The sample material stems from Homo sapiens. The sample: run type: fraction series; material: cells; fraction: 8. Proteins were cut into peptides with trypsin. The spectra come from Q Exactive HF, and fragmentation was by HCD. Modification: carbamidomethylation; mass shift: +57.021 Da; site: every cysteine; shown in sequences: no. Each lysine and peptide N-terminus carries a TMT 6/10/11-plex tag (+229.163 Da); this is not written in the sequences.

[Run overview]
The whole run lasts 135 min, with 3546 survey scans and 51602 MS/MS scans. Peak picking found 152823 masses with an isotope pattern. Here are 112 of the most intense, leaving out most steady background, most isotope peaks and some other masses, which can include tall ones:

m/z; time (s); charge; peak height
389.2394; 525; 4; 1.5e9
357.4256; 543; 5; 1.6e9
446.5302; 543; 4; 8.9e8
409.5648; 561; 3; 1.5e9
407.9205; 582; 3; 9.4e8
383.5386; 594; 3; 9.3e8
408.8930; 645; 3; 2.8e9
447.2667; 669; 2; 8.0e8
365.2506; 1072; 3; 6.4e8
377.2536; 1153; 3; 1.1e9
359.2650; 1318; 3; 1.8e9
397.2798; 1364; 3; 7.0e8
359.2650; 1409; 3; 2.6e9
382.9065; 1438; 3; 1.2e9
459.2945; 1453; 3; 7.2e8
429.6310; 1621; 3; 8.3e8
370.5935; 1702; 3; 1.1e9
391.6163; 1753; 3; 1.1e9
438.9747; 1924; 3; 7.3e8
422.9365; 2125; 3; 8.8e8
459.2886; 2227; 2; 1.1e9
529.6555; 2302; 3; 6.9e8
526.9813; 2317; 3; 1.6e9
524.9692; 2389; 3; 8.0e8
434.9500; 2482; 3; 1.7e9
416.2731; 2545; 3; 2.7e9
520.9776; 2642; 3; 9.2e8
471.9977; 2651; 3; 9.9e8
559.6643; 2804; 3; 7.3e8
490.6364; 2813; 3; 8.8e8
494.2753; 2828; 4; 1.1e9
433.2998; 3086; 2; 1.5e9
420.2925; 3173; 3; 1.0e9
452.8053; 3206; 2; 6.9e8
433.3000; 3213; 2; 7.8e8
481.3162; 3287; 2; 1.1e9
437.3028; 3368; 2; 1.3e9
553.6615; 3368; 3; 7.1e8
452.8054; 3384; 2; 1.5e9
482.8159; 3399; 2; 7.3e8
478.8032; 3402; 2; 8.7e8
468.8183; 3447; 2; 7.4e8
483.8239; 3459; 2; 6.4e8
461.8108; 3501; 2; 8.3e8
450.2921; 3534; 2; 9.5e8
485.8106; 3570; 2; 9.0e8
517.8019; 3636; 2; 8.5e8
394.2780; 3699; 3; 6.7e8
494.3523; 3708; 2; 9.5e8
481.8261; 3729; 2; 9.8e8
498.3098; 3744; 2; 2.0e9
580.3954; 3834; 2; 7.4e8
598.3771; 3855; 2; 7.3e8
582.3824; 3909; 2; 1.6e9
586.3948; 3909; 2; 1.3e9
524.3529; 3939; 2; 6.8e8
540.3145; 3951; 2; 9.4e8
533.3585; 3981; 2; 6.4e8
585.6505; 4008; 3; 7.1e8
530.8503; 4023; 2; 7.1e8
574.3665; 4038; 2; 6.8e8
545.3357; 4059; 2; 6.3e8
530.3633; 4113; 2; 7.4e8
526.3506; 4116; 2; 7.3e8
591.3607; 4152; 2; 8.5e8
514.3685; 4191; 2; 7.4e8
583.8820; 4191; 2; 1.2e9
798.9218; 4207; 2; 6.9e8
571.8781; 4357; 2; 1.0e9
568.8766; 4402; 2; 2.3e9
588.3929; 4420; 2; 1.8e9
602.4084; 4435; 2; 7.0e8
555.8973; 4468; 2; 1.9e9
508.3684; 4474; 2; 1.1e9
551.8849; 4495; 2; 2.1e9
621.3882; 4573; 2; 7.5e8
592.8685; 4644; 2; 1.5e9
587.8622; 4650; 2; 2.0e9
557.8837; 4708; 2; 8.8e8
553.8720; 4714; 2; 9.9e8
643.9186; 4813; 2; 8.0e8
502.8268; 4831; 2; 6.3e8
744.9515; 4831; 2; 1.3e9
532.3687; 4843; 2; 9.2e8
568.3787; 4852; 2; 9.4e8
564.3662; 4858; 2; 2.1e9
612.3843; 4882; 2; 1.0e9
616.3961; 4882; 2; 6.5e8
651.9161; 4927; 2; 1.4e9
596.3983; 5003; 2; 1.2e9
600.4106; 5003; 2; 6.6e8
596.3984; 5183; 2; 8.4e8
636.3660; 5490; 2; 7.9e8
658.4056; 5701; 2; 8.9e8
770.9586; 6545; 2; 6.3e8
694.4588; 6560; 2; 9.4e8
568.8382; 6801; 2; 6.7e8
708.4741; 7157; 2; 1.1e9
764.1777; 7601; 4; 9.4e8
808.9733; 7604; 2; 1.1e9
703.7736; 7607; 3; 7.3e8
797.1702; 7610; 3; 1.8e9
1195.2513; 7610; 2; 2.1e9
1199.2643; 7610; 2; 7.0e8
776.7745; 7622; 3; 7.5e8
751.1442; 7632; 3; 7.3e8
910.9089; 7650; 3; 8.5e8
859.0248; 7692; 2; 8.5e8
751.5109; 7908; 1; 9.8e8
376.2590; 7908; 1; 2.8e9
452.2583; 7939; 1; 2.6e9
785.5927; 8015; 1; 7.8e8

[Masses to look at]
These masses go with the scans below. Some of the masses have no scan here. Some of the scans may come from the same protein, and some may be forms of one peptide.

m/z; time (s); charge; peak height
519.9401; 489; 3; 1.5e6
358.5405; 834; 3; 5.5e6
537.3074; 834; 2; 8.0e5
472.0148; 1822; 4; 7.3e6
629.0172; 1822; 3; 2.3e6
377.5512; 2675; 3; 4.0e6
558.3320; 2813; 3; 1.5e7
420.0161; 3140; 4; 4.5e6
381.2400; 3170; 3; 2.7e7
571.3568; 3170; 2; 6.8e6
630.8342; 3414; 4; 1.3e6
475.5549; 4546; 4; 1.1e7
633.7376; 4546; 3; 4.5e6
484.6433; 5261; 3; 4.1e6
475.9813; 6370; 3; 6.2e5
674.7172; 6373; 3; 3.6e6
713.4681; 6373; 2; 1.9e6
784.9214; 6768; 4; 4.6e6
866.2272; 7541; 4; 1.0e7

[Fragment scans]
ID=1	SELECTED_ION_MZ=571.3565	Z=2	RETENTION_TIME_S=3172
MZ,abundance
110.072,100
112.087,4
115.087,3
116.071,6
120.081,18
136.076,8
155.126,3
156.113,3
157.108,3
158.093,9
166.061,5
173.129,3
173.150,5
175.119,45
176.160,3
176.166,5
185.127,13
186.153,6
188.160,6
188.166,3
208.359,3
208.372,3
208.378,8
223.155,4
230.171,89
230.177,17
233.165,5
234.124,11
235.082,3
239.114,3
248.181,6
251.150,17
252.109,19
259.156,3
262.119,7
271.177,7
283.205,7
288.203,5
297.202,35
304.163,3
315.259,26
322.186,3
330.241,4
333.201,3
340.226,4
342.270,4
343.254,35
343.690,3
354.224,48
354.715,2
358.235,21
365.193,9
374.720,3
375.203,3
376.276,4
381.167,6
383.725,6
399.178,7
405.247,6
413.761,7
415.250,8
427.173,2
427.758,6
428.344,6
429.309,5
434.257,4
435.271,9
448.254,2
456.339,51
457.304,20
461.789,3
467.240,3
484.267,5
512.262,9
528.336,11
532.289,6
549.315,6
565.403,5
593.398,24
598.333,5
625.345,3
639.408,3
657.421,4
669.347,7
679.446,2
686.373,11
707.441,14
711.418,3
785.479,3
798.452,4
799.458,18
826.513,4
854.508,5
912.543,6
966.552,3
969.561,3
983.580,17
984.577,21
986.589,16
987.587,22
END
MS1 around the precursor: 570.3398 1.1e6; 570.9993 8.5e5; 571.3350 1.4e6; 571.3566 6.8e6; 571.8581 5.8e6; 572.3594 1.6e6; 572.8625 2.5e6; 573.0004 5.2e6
Hits:
1. IIHNFIR (99%)
Source protein: LanC-like protein 2 (LANCL2, Q9NS86)
Annotation: immonium H (110.07), intact tag (230.17), b2 (456.34), b4^2 (354.22), y1 (175.12), b1 (343.25), a1 (315.26), b3 (593.40), internal HN (252.11), immonium F (120.08), y6 (799.46), internal IH (251.15), b4 (707.44), y5 (686.37), internal NF-CO (234.12), internal IHNF (512.26), y3 (435.27), y1-NH3 (158.09), internal IHN (365.19), y5-NH3 (669.35), y2-NH3 (271.18), internal HNF (399.18), internal NF (262.12), y4-NH3 (532.29), b5^2 (427.76), y4 (549.32), a2 (428.34), y2 (288.20), a3 (565.40), b5 (854.51), a5 (826.51), immonium R-NH3 (112.09), internal IH-CO (223.16), internal NFI (375.20), y5^2 (343.69), y1-H2O (157.11), a4 (679.45)

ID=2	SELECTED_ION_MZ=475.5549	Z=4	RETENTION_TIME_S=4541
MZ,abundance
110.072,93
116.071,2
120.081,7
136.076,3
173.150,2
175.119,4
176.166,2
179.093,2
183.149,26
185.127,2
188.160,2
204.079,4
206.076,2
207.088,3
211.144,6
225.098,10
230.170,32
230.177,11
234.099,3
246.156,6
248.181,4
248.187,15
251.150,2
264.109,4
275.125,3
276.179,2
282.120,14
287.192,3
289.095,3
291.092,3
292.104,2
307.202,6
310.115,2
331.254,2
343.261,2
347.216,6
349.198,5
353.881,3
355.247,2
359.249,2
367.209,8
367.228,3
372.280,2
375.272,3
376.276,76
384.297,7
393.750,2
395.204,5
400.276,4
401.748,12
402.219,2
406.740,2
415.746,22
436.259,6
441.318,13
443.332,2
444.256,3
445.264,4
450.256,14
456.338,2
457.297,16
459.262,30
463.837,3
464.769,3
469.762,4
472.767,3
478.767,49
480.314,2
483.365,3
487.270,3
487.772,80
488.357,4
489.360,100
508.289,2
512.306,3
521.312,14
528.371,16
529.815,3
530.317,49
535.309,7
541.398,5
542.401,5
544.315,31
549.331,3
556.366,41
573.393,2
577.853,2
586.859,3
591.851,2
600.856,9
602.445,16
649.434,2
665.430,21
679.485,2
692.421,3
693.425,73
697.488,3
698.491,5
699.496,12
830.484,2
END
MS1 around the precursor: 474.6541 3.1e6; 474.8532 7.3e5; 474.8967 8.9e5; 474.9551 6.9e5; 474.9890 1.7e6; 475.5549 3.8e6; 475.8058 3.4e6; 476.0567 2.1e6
Hits:
1. GLGVHHSGILPILK (99%)
Source protein: Superkiller complex protein 2 (SKIC2, Q15477)
Annotation: y2 (489.36), immonium H (110.07), b8^2 (487.77), y1 (376.28), b5 (693.43), b8-H2O^2 (478.77), b4 (556.37), intact tag (230.17), b9^2 (544.32), b7^2 (459.26), internal LP-CO (183.15), b6^2 (415.75), a5 (665.43), b3 (457.30), y3 (602.45), a4 (528.37), b7-H2O^2 (450.26), internal HSG (282.12), y4 (699.50), internal HS (225.10), b10^2 (600.86), b9-H2O^2 (535.31), b5^2 (347.22), internal LP (211.14), internal HSGI (395.20), b2 (400.28), internal HSG-H2O (264.11), internal HS-H2O (207.09), internal HH (275.13), b1 (287.19), y1-NH3 (359.25), a2 (372.28), b6 (830.48), b6-H2O^2 (406.74), b10-H2O^2 (591.85)

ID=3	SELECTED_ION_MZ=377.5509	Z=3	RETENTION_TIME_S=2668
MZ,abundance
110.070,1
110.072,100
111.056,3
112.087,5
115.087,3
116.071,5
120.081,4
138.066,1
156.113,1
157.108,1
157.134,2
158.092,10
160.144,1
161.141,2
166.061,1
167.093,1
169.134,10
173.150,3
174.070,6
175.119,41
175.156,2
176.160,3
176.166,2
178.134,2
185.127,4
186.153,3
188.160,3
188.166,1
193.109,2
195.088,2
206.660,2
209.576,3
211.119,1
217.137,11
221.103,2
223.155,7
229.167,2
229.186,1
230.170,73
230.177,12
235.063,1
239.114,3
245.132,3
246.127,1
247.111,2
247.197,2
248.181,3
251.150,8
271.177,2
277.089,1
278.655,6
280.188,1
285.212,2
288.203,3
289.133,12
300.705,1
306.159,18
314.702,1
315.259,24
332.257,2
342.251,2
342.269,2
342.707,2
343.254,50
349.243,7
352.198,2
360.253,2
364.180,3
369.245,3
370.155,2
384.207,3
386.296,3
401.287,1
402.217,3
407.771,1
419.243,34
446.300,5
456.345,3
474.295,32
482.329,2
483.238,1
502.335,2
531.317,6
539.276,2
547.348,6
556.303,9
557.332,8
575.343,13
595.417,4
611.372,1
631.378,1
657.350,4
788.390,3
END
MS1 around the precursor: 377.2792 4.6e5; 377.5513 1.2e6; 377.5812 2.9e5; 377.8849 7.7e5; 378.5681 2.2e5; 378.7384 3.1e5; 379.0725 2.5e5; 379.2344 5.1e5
Hits:
1. IMTHLMR (99%)
Source protein: Mitogen-activated protein kinase kinase kinase 7 (MAP3K7, O43318)
Annotation: immonium H (110.07), intact tag (230.17), b1 (343.25), y1 (175.12), y3 (419.24), b2 (474.30), a1 (315.26), y2 (306.16), b3 (575.34), y2-NH3 (289.13), internal LM-CO (217.14), y1-NH3 (158.09), y4 (556.30), b3-H2O (557.33), internal HL (251.15), internal HL-CO (223.16), a3 (547.35), y4^2 (278.66), a2 (446.30), immonium R-NH3 (112.09), y5 (657.35), y3-NH3 (402.22), internal TH (239.11), internal LM (245.13), y6 (788.39), internal THL (352.20), y4-NH3 (539.28), internal TH-H2O (221.10), internal MTH (370.16), y1-H2O (157.11), internal MTHL (483.24), internal TH-CO (211.12)

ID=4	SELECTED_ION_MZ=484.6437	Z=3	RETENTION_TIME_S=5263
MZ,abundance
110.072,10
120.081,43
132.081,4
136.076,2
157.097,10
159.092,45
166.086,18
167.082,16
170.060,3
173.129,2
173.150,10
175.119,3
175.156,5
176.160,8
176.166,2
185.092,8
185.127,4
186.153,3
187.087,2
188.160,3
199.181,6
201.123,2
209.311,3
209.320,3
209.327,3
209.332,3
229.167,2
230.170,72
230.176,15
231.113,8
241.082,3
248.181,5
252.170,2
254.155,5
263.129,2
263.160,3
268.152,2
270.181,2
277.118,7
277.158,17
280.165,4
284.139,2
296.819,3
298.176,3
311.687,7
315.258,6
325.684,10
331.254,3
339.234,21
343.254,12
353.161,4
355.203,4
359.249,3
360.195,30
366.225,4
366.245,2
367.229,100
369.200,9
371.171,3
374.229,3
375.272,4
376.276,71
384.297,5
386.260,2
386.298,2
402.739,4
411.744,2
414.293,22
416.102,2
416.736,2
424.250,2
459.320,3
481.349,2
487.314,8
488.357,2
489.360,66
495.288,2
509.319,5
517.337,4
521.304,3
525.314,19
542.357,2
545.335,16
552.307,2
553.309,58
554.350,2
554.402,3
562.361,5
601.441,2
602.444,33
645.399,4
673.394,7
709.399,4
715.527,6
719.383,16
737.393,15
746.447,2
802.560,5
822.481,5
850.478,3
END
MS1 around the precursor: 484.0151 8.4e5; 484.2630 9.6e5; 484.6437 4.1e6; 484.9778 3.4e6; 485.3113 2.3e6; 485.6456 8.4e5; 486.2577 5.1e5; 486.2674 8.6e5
Hits:
1. HWPSILLK (99%)
Source protein: tRNA 2'-phosphotransferase 1 (TRPT1, Q86TN4)
Annotation: b1 (367.23), intact tag (230.17), y1 (376.28), y2 (489.36), b2 (553.31), immonium W (159.09), y3 (602.44), b4-H2O^2 (360.20), a1 (339.23), a2 (525.31), b2^2 (277.16), b4-H2O (719.38), internal PS-H2O (167.08), b4 (737.39), internal PS-CO (157.10), immonium H (110.07), b3^2 (325.68), b4^2 (369.20), internal PS (185.09), y4 (715.53), a5 (822.48), y5 (802.56), a4 (709.40), internal PSI-H2O (280.17), internal WPS-H2O (353.16), internal PSI (298.18), internal WPS (371.17), y1-NH3 (359.25), b5 (850.48), b2-H2O^2 (268.15), internal WP (284.14), internal SI (201.12), internal SI-CO (173.13), b5-H2O^2 (416.74)

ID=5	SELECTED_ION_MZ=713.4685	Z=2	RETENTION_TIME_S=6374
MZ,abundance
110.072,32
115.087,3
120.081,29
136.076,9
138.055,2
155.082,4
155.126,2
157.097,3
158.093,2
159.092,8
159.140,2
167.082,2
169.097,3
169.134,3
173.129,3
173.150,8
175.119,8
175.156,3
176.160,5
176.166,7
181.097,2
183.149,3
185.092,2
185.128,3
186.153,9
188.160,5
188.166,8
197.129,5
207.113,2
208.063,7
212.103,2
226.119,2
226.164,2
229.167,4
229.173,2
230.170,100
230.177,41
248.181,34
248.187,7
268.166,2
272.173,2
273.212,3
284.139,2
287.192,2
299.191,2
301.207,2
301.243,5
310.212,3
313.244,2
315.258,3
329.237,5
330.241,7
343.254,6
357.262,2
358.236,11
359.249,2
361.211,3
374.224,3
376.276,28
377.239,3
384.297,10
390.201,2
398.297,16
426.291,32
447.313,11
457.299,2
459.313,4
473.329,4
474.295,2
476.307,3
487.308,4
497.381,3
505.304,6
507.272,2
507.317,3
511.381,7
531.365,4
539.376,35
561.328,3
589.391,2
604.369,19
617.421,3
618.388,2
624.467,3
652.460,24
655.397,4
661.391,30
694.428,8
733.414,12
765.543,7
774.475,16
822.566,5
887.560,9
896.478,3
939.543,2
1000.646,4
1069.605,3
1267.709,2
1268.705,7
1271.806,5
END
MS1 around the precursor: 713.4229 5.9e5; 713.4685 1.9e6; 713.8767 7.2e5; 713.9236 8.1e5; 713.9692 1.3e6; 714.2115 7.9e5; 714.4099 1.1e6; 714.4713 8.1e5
Hits:
1. PVIILGPMK (99%)
Source protein: Disks large homolog 1 (DLG1, Q12959) (or a close relative)
Annotation: intact tag (230.17), b3 (539.38), b2 (426.29), y4 (661.39), y1 (376.28), b4 (652.46), y3 (604.37), a2 (398.30), y5 (774.48), y6 (887.56), b5 (765.54), a3 (511.38), b6 (822.57), y7 (1000.65), y2 (507.32), a4 (624.47), internal LGP (268.17), y1-NH3 (359.25)

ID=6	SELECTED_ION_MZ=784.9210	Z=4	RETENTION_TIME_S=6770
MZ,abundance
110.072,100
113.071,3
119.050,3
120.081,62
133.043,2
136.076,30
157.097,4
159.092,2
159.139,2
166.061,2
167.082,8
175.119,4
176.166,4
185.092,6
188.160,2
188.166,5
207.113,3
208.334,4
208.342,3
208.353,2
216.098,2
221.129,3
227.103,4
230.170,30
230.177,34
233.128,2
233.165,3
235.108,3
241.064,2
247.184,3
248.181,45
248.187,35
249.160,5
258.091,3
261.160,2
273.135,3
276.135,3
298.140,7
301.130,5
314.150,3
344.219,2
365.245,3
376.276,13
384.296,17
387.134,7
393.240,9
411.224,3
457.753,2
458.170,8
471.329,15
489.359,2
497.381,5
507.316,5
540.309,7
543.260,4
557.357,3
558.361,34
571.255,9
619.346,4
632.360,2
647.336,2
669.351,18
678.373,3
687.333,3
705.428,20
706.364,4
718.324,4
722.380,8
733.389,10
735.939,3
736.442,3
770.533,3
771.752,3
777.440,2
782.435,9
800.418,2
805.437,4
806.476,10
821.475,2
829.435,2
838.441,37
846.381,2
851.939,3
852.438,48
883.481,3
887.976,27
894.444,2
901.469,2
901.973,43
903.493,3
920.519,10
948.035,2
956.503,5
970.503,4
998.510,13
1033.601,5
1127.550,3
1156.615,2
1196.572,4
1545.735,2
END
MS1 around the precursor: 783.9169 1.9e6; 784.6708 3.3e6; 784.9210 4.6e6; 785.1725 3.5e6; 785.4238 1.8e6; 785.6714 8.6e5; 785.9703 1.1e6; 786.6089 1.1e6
Hits: none found

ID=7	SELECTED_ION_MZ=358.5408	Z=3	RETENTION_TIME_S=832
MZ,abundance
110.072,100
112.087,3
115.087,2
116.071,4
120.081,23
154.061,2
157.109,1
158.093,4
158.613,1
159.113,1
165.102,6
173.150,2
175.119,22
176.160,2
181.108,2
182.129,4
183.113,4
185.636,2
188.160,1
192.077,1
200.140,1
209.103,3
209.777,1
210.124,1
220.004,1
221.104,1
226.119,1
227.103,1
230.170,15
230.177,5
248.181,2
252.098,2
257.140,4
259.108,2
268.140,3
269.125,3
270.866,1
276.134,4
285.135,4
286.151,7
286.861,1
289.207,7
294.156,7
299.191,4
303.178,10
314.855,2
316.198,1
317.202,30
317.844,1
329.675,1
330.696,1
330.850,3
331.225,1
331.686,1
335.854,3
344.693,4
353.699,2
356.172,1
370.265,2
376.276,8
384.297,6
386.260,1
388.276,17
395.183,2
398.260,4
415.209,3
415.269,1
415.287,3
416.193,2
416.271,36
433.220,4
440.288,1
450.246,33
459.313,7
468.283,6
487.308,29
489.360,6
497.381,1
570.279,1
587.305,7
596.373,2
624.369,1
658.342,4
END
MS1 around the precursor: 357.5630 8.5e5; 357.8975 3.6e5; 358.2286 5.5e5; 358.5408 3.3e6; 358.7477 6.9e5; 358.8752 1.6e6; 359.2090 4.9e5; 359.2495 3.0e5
Hits:
1. SVAHFQR (99%)
Source protein: Anion exchange protein 2 (SLC4A2, P04920)
Annotation: immonium H (110.07), b2 (416.27), y3 (450.25), b1 (317.20), b3 (487.31), immonium F (120.08), y1 (175.12), a2 (388.28), intact tag (230.17), y2 (303.18), y4 (587.31), a3 (459.31), y2-NH3 (286.15), a1 (289.21), y4^2 (294.16), internal HF (285.14), y1-NH3 (158.09), internal FQ (276.13), b2-H2O (398.26), internal HF-CO (257.14), y3-NH3 (433.22), y5 (658.34), internal AH (209.10), immonium R-NH3 (112.09), a4 (596.37), internal AH-CO (181.11), y4-NH3 (570.28), b4 (624.37), internal AHF (356.17), y5^2 (329.68), y1-H2O (157.11)

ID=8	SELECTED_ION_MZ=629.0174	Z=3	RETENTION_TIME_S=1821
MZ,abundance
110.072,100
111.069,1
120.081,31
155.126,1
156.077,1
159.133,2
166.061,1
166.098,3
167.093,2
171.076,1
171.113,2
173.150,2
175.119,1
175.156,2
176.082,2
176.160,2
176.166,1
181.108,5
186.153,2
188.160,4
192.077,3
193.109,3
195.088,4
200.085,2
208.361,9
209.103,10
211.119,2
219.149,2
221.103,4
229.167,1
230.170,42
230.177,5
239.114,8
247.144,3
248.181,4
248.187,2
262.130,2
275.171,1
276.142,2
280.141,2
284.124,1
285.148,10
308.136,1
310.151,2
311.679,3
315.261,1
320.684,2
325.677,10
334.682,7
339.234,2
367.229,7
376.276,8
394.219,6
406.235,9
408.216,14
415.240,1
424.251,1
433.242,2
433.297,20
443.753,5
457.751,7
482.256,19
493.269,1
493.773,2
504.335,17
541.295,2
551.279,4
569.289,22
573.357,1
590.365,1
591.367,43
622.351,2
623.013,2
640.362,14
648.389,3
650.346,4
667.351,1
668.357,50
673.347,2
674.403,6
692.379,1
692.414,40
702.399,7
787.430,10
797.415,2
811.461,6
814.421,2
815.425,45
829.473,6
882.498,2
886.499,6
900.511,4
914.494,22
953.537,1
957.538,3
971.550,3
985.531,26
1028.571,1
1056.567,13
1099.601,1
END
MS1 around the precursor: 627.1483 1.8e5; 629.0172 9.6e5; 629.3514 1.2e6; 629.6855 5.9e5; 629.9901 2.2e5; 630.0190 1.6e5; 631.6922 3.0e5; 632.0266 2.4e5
Hits:
1. HDSVFVAAHTSAGK (99%)
Source protein: Superkiller complex protein 2 (SKIC2, Q15477)
Annotation: immonium H (110.07), b4 (668.36), b5 (815.43), y4 (591.37), intact tag (230.17), y5 (692.41), immonium F (120.08), b7 (985.53), b3 (569.29), b6 (914.49), y2 (433.30), b2 (482.26), y3 (504.34), b5^2 (408.22), a4 (640.36), b8 (1056.57), internal AH (209.10), b4-H2O^2 (325.68), a5 (787.43), b3^2 (285.15), y6-H2O^2 (406.24), y1 (376.28), internal HT (239.11), b6^2 (457.75), b1 (367.23), b4^2 (334.68), y12^2 (702.40), y6-H2O (811.46), y6 (829.47), a6 (886.50), y5-H2O (674.40), internal AH-CO (181.11), b3-H2O (551.28), b4-H2O (650.35), internal HT-H2O (221.10), y7 (900.51), y8 (971.55), internal VF (247.14), a7 (957.54), a1 (339.23), internal VA (171.11), a3 (541.30), internal VF-CO (219.15), internal SVFV (433.24), b3-H2O^2 (276.14), b5-H2O (797.42), internal AHT (310.15), p-H2O^3 (623.01), internal HT-CO (211.12), y7-H2O (882.50), internal AAH (280.14), y8-H2O (953.54), y4-H2O (573.36), y6^2 (415.24), a8 (1028.57), b7^2 (493.27)

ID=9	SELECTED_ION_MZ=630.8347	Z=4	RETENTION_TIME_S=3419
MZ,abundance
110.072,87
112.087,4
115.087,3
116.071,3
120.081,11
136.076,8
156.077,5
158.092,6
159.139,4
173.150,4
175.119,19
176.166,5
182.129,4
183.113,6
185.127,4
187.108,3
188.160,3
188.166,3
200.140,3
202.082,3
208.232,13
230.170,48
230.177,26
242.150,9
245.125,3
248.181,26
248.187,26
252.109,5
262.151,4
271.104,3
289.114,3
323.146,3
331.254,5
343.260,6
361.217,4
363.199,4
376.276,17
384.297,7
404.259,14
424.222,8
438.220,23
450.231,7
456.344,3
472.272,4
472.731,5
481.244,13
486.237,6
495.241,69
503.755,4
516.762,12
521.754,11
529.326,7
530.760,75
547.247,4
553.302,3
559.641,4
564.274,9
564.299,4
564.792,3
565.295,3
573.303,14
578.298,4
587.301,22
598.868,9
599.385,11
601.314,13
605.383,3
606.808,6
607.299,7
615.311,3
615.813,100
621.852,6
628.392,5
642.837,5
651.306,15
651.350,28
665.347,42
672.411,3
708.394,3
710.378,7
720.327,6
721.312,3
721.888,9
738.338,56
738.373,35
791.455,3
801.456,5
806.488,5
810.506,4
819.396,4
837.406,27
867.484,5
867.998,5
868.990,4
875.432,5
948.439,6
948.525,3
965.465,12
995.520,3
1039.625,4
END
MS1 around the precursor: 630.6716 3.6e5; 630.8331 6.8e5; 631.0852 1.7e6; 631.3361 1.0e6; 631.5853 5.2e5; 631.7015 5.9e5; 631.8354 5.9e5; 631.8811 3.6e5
Hits:
1. NQEHHNALGVILQVSSNSTSR (99%)
Source protein: Superkiller complex protein 2 (SKIC2, Q15477)
Annotation: b9^2 (615.81), immonium H (110.07), b7^2 (530.76), b6^2 (495.24), y7 (738.34), intact tag (230.17), b10^2 (665.35), b4 (738.37), y8 (837.41), b5^2 (438.22), b8^2 (587.30), y1 (175.12), y6 (651.31), b3 (601.31), y9 (965.47), b7-H2O^2 (521.75), internal LQ (242.15), b11^2 (721.89), y5 (564.27), b9-NH3^2 (607.30), y4 (450.23), a4 (710.38), y9-NH3 (948.44), y1-NH3 (158.09), y7-H2O (720.33), b6-H2O^2 (486.24), b9-H2O^2 (606.81), internal HN (252.11), b5 (875.43), y2 (262.15), y3 (363.20), b8-H2O^2 (578.30), internal AL (185.13), immonium R-NH3 (112.09), y5-NH3 (547.25), b2 (472.27), y8-H2O (819.40), y7-NH3 (721.31), internal SSN (289.11), internal SSN-H2O (271.10), internal SN (202.08), internal HNA (323.15), y2-NH3 (245.13), internal VS (187.11)

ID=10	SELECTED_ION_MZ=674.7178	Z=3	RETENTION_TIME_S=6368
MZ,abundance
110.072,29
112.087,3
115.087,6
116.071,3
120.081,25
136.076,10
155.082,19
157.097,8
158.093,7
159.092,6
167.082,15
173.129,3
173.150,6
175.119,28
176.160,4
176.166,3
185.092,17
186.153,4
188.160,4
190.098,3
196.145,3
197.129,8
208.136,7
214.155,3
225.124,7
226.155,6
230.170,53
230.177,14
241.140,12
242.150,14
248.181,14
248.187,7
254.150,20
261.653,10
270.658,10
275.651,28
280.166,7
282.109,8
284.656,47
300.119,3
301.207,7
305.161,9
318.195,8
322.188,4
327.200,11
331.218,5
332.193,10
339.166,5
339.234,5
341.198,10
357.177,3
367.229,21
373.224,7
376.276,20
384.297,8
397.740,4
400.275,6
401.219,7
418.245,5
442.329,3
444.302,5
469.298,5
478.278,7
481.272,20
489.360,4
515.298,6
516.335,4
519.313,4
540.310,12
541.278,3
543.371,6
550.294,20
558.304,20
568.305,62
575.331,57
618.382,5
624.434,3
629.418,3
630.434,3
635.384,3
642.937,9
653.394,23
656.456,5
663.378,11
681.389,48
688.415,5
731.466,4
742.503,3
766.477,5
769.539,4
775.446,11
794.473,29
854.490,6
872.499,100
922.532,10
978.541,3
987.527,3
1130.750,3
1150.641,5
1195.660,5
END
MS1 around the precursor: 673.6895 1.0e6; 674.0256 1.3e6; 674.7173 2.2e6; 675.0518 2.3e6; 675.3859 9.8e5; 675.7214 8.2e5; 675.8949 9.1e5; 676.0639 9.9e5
Hits:
1. HNSILQLDPSIPGVFR (99%)
Source protein: V-type proton ATPase 116 kDa subunit a 2 (ATP6V0A2, Q9Y487)
Annotation: y8 (872.50), b3 (568.31), y5 (575.33), intact tag (230.17), b4 (681.39), b3^2 (284.66), immonium H (110.07), b5 (794.47), y1 (175.12), b3-H2O^2 (275.65), immonium F (120.08), a4 (653.39), b1 (367.23), y5-NH3 (558.30), b2 (481.27), b3-H2O (550.29), internal PGV (254.15), internal PG (155.08), internal PS (185.09), internal PS-H2O (167.08), internal LQ (242.15), b2^2 (241.14), a3 (540.31), b4-H2O (663.38), y7 (775.45), b4-H2O^2 (332.19), b6 (922.53), b4^2 (341.20), y2-NH3 (305.16), internal GV (157.10), internal DPS-H2O (282.11), internal PGVF (401.22), y1-NH3 (158.09), y4 (478.28), y8-H2O (854.49), a5 (766.48), b8 (1150.64), a1 (339.23), y6 (688.42), b5^2 (397.74), y2 (322.19), y9 (987.53), internal DPS (300.12), internal LQ-CO (214.16), immonium R-NH3 (112.09), internal QLD (357.18)

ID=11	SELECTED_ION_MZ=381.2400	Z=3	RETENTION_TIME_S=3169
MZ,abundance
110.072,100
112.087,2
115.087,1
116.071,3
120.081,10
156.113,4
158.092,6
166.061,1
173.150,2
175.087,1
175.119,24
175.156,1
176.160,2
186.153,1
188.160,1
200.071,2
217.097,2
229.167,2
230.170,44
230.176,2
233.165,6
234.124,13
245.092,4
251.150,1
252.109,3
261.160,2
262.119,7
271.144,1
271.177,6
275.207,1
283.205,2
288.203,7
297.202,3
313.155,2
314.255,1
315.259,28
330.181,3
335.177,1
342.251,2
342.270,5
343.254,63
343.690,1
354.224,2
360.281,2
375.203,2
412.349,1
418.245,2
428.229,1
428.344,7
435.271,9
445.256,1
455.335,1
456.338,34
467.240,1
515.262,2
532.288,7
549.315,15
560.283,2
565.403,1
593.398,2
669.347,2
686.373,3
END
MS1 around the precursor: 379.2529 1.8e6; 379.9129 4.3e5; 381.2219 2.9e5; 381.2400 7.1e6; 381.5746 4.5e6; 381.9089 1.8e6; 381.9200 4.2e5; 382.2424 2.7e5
Same neutral mass as scan 1, in a different charge state and at about the same time. Recurring here: scan 1's b3, b4^2, y1, y2, y3, y4, y5 and y5^2.
Hits:
1. IIHNFIR (99%)
Source protein: LanC-like protein 2 (LANCL2, Q9NS86)
Annotation: immonium H (110.07), b1 (343.25), intact tag (230.17), b2 (456.34), a1 (315.26), y1 (175.12), y4 (549.32), internal NF-CO (234.12), immonium F (120.08), y3 (435.27), y4-NH3 (532.29), y2 (288.20), a2 (428.34), internal NF (262.12), y2-NH3 (271.18), internal FI-CO (233.17), y1-NH3 (158.09), b3^2 (297.20), internal HN (252.11), y5 (686.37), b3 (593.40), b4^2 (354.22), y3-NH3 (418.25), immonium R-NH3 (112.09), internal NFI (375.20), internal FI (261.16), y5-NH3 (669.35), y5^2 (343.69), y5-NH3^2 (335.18), a3 (565.40), internal IH (251.15)

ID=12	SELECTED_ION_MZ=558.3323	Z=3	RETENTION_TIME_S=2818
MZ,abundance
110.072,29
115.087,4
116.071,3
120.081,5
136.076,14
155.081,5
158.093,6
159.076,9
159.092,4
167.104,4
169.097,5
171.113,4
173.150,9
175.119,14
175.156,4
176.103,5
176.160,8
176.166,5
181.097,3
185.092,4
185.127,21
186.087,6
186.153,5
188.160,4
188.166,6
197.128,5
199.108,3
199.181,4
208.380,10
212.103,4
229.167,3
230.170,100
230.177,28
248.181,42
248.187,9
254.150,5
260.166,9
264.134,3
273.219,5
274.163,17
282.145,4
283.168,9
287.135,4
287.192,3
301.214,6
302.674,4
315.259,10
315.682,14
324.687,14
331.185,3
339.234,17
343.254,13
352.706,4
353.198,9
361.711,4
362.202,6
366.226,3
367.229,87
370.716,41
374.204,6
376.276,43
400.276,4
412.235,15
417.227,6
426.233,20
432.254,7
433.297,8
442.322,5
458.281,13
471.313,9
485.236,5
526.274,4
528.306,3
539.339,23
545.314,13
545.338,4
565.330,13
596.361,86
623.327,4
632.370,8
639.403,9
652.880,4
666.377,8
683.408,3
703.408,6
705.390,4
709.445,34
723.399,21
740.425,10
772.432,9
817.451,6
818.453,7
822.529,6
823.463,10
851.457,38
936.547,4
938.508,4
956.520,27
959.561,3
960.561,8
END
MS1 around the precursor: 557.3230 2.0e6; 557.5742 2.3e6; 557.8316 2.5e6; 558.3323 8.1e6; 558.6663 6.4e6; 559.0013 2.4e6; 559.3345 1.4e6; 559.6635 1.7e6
Hits:
1. HPTTGQILGYK (99%)
Source protein: Superkiller complex protein 2 (SKIC2, Q15477)
Annotation: intact tag (230.17), b1 (367.23), y3 (596.36), y1 (376.28), b6 (851.46), y4 (709.45), immonium H (110.07), y2 (539.34), b5 (723.40), b6^2 (426.23), a1 (339.23), b3-H2O^2 (274.16), b4-H2O^2 (324.69), immonium Y (136.08), b3 (565.33), a6 (823.46), b5-H2O^2 (353.20), internal TG (159.08), b3^2 (283.17), b4 (666.38), b5^2 (362.20), internal GQ (186.09), y5 (822.53), b6-H2O^2 (417.23), internal GQ-CO (158.09), internal PTTGQ (485.24), internal TGQ (287.14), internal LG (171.11), b5-H2O (705.39), internal PT-H2O (181.10), internal PT (199.11)

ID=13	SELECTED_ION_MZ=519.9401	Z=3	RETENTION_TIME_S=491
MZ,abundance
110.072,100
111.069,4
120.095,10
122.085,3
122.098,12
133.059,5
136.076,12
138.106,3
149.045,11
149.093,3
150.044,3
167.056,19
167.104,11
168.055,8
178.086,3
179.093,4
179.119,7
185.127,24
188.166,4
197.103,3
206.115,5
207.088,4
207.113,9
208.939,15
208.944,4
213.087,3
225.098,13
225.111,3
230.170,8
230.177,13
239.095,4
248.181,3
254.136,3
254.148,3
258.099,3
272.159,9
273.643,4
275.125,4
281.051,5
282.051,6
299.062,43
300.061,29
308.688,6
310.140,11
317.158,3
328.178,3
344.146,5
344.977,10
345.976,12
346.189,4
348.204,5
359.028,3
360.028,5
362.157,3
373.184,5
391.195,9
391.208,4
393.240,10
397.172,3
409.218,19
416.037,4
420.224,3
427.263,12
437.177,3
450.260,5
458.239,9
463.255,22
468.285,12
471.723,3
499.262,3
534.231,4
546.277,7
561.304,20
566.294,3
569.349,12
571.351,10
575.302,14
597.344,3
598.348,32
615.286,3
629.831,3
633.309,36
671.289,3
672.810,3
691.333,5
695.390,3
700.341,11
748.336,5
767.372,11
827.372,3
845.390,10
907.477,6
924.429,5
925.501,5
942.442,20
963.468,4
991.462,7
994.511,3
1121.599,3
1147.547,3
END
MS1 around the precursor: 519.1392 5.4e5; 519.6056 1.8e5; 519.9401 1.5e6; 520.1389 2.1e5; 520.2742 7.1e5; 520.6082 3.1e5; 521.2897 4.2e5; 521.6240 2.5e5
Hits: unassigned

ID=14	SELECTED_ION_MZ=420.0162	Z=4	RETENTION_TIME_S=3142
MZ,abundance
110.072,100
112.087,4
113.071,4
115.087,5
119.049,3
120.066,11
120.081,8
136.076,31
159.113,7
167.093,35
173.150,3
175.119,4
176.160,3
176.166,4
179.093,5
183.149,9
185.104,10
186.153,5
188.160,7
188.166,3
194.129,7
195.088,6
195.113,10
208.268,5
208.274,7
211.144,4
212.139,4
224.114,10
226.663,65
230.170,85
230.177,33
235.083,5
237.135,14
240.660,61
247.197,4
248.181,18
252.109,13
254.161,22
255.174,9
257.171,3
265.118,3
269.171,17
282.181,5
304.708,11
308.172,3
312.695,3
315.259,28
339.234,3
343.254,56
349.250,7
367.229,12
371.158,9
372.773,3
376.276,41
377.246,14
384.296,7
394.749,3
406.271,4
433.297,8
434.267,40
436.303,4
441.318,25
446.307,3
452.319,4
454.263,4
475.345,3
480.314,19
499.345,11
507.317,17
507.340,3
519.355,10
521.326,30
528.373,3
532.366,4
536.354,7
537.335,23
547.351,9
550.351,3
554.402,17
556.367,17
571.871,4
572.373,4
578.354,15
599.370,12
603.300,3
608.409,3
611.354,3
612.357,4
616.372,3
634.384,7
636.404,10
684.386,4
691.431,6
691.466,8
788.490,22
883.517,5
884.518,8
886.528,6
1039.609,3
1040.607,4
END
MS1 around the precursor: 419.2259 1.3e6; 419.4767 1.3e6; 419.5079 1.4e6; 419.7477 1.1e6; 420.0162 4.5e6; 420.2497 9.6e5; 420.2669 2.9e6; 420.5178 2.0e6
Hits:
1. LHGVPRPLAMK (99%)
Source protein: Transcription factor GATA-5 (GATA5, Q9BWX5) (or a close relative)
Annotation: immonium H (110.07), intact tag (230.17), b2^2 (240.66), b1 (343.25), y1 (376.28), y7^2 (521.33), a1 (315.26), b3 (537.34), y5 (788.49), y2^2 (254.16), b2 (480.31), y2 (507.32), b3^2 (269.17), y3 (578.35), b5^2 (367.23), y9^2 (599.37), b4 (636.40), y4 (691.43), internal PLA (282.18), a2 (452.32), immonium R-NH3 (112.09), y5^2 (394.75), b8^2 (550.35), a4 (608.41)

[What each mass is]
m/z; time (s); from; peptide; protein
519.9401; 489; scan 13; not assigned; -
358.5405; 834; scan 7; SVAHFQR; SLC4A2
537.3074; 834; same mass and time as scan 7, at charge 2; SVAHFQR; SLC4A2
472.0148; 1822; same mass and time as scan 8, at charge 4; HDSVFVAAHTSAGK; SKIC2
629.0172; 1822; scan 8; HDSVFVAAHTSAGK; SKIC2
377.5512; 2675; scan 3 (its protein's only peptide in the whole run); IMTHLMR; MAP3K7 (rests on one peptide)
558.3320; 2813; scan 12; HPTTGQILGYK; SKIC2
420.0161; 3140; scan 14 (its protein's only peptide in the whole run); LHGVPRPLAMK; GATA5 (or a close relative) (rests on one peptide)
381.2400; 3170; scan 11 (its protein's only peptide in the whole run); IIHNFIR; LANCL2 (rests on one peptide)
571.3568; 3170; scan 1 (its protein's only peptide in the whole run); IIHNFIR; LANCL2 (rests on one peptide)
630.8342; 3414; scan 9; NQEHHNALGVILQVSSNSTSR; SKIC2
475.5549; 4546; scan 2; GLGVHHSGILPILK; SKIC2
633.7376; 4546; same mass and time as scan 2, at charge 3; GLGVHHSGILPILK; SKIC2
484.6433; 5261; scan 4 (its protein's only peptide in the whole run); HWPSILLK; TRPT1 (rests on one peptide)
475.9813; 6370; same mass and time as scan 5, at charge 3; PVIILGPMK; DLG1 (or a close relative)
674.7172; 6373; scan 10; HNSILQLDPSIPGVFR; ATP6V0A2
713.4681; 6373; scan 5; PVIILGPMK; DLG1 (or a close relative)
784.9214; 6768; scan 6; not assigned; -
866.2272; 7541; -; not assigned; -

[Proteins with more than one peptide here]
- Scans 2, 8, 9 and 12: 4 peptides of Superkiller complex protein 2 (SKIC2, Q15477). These scans cover residues 107-117, 325-338, 631-644 and 849-869 of its 1246 residues.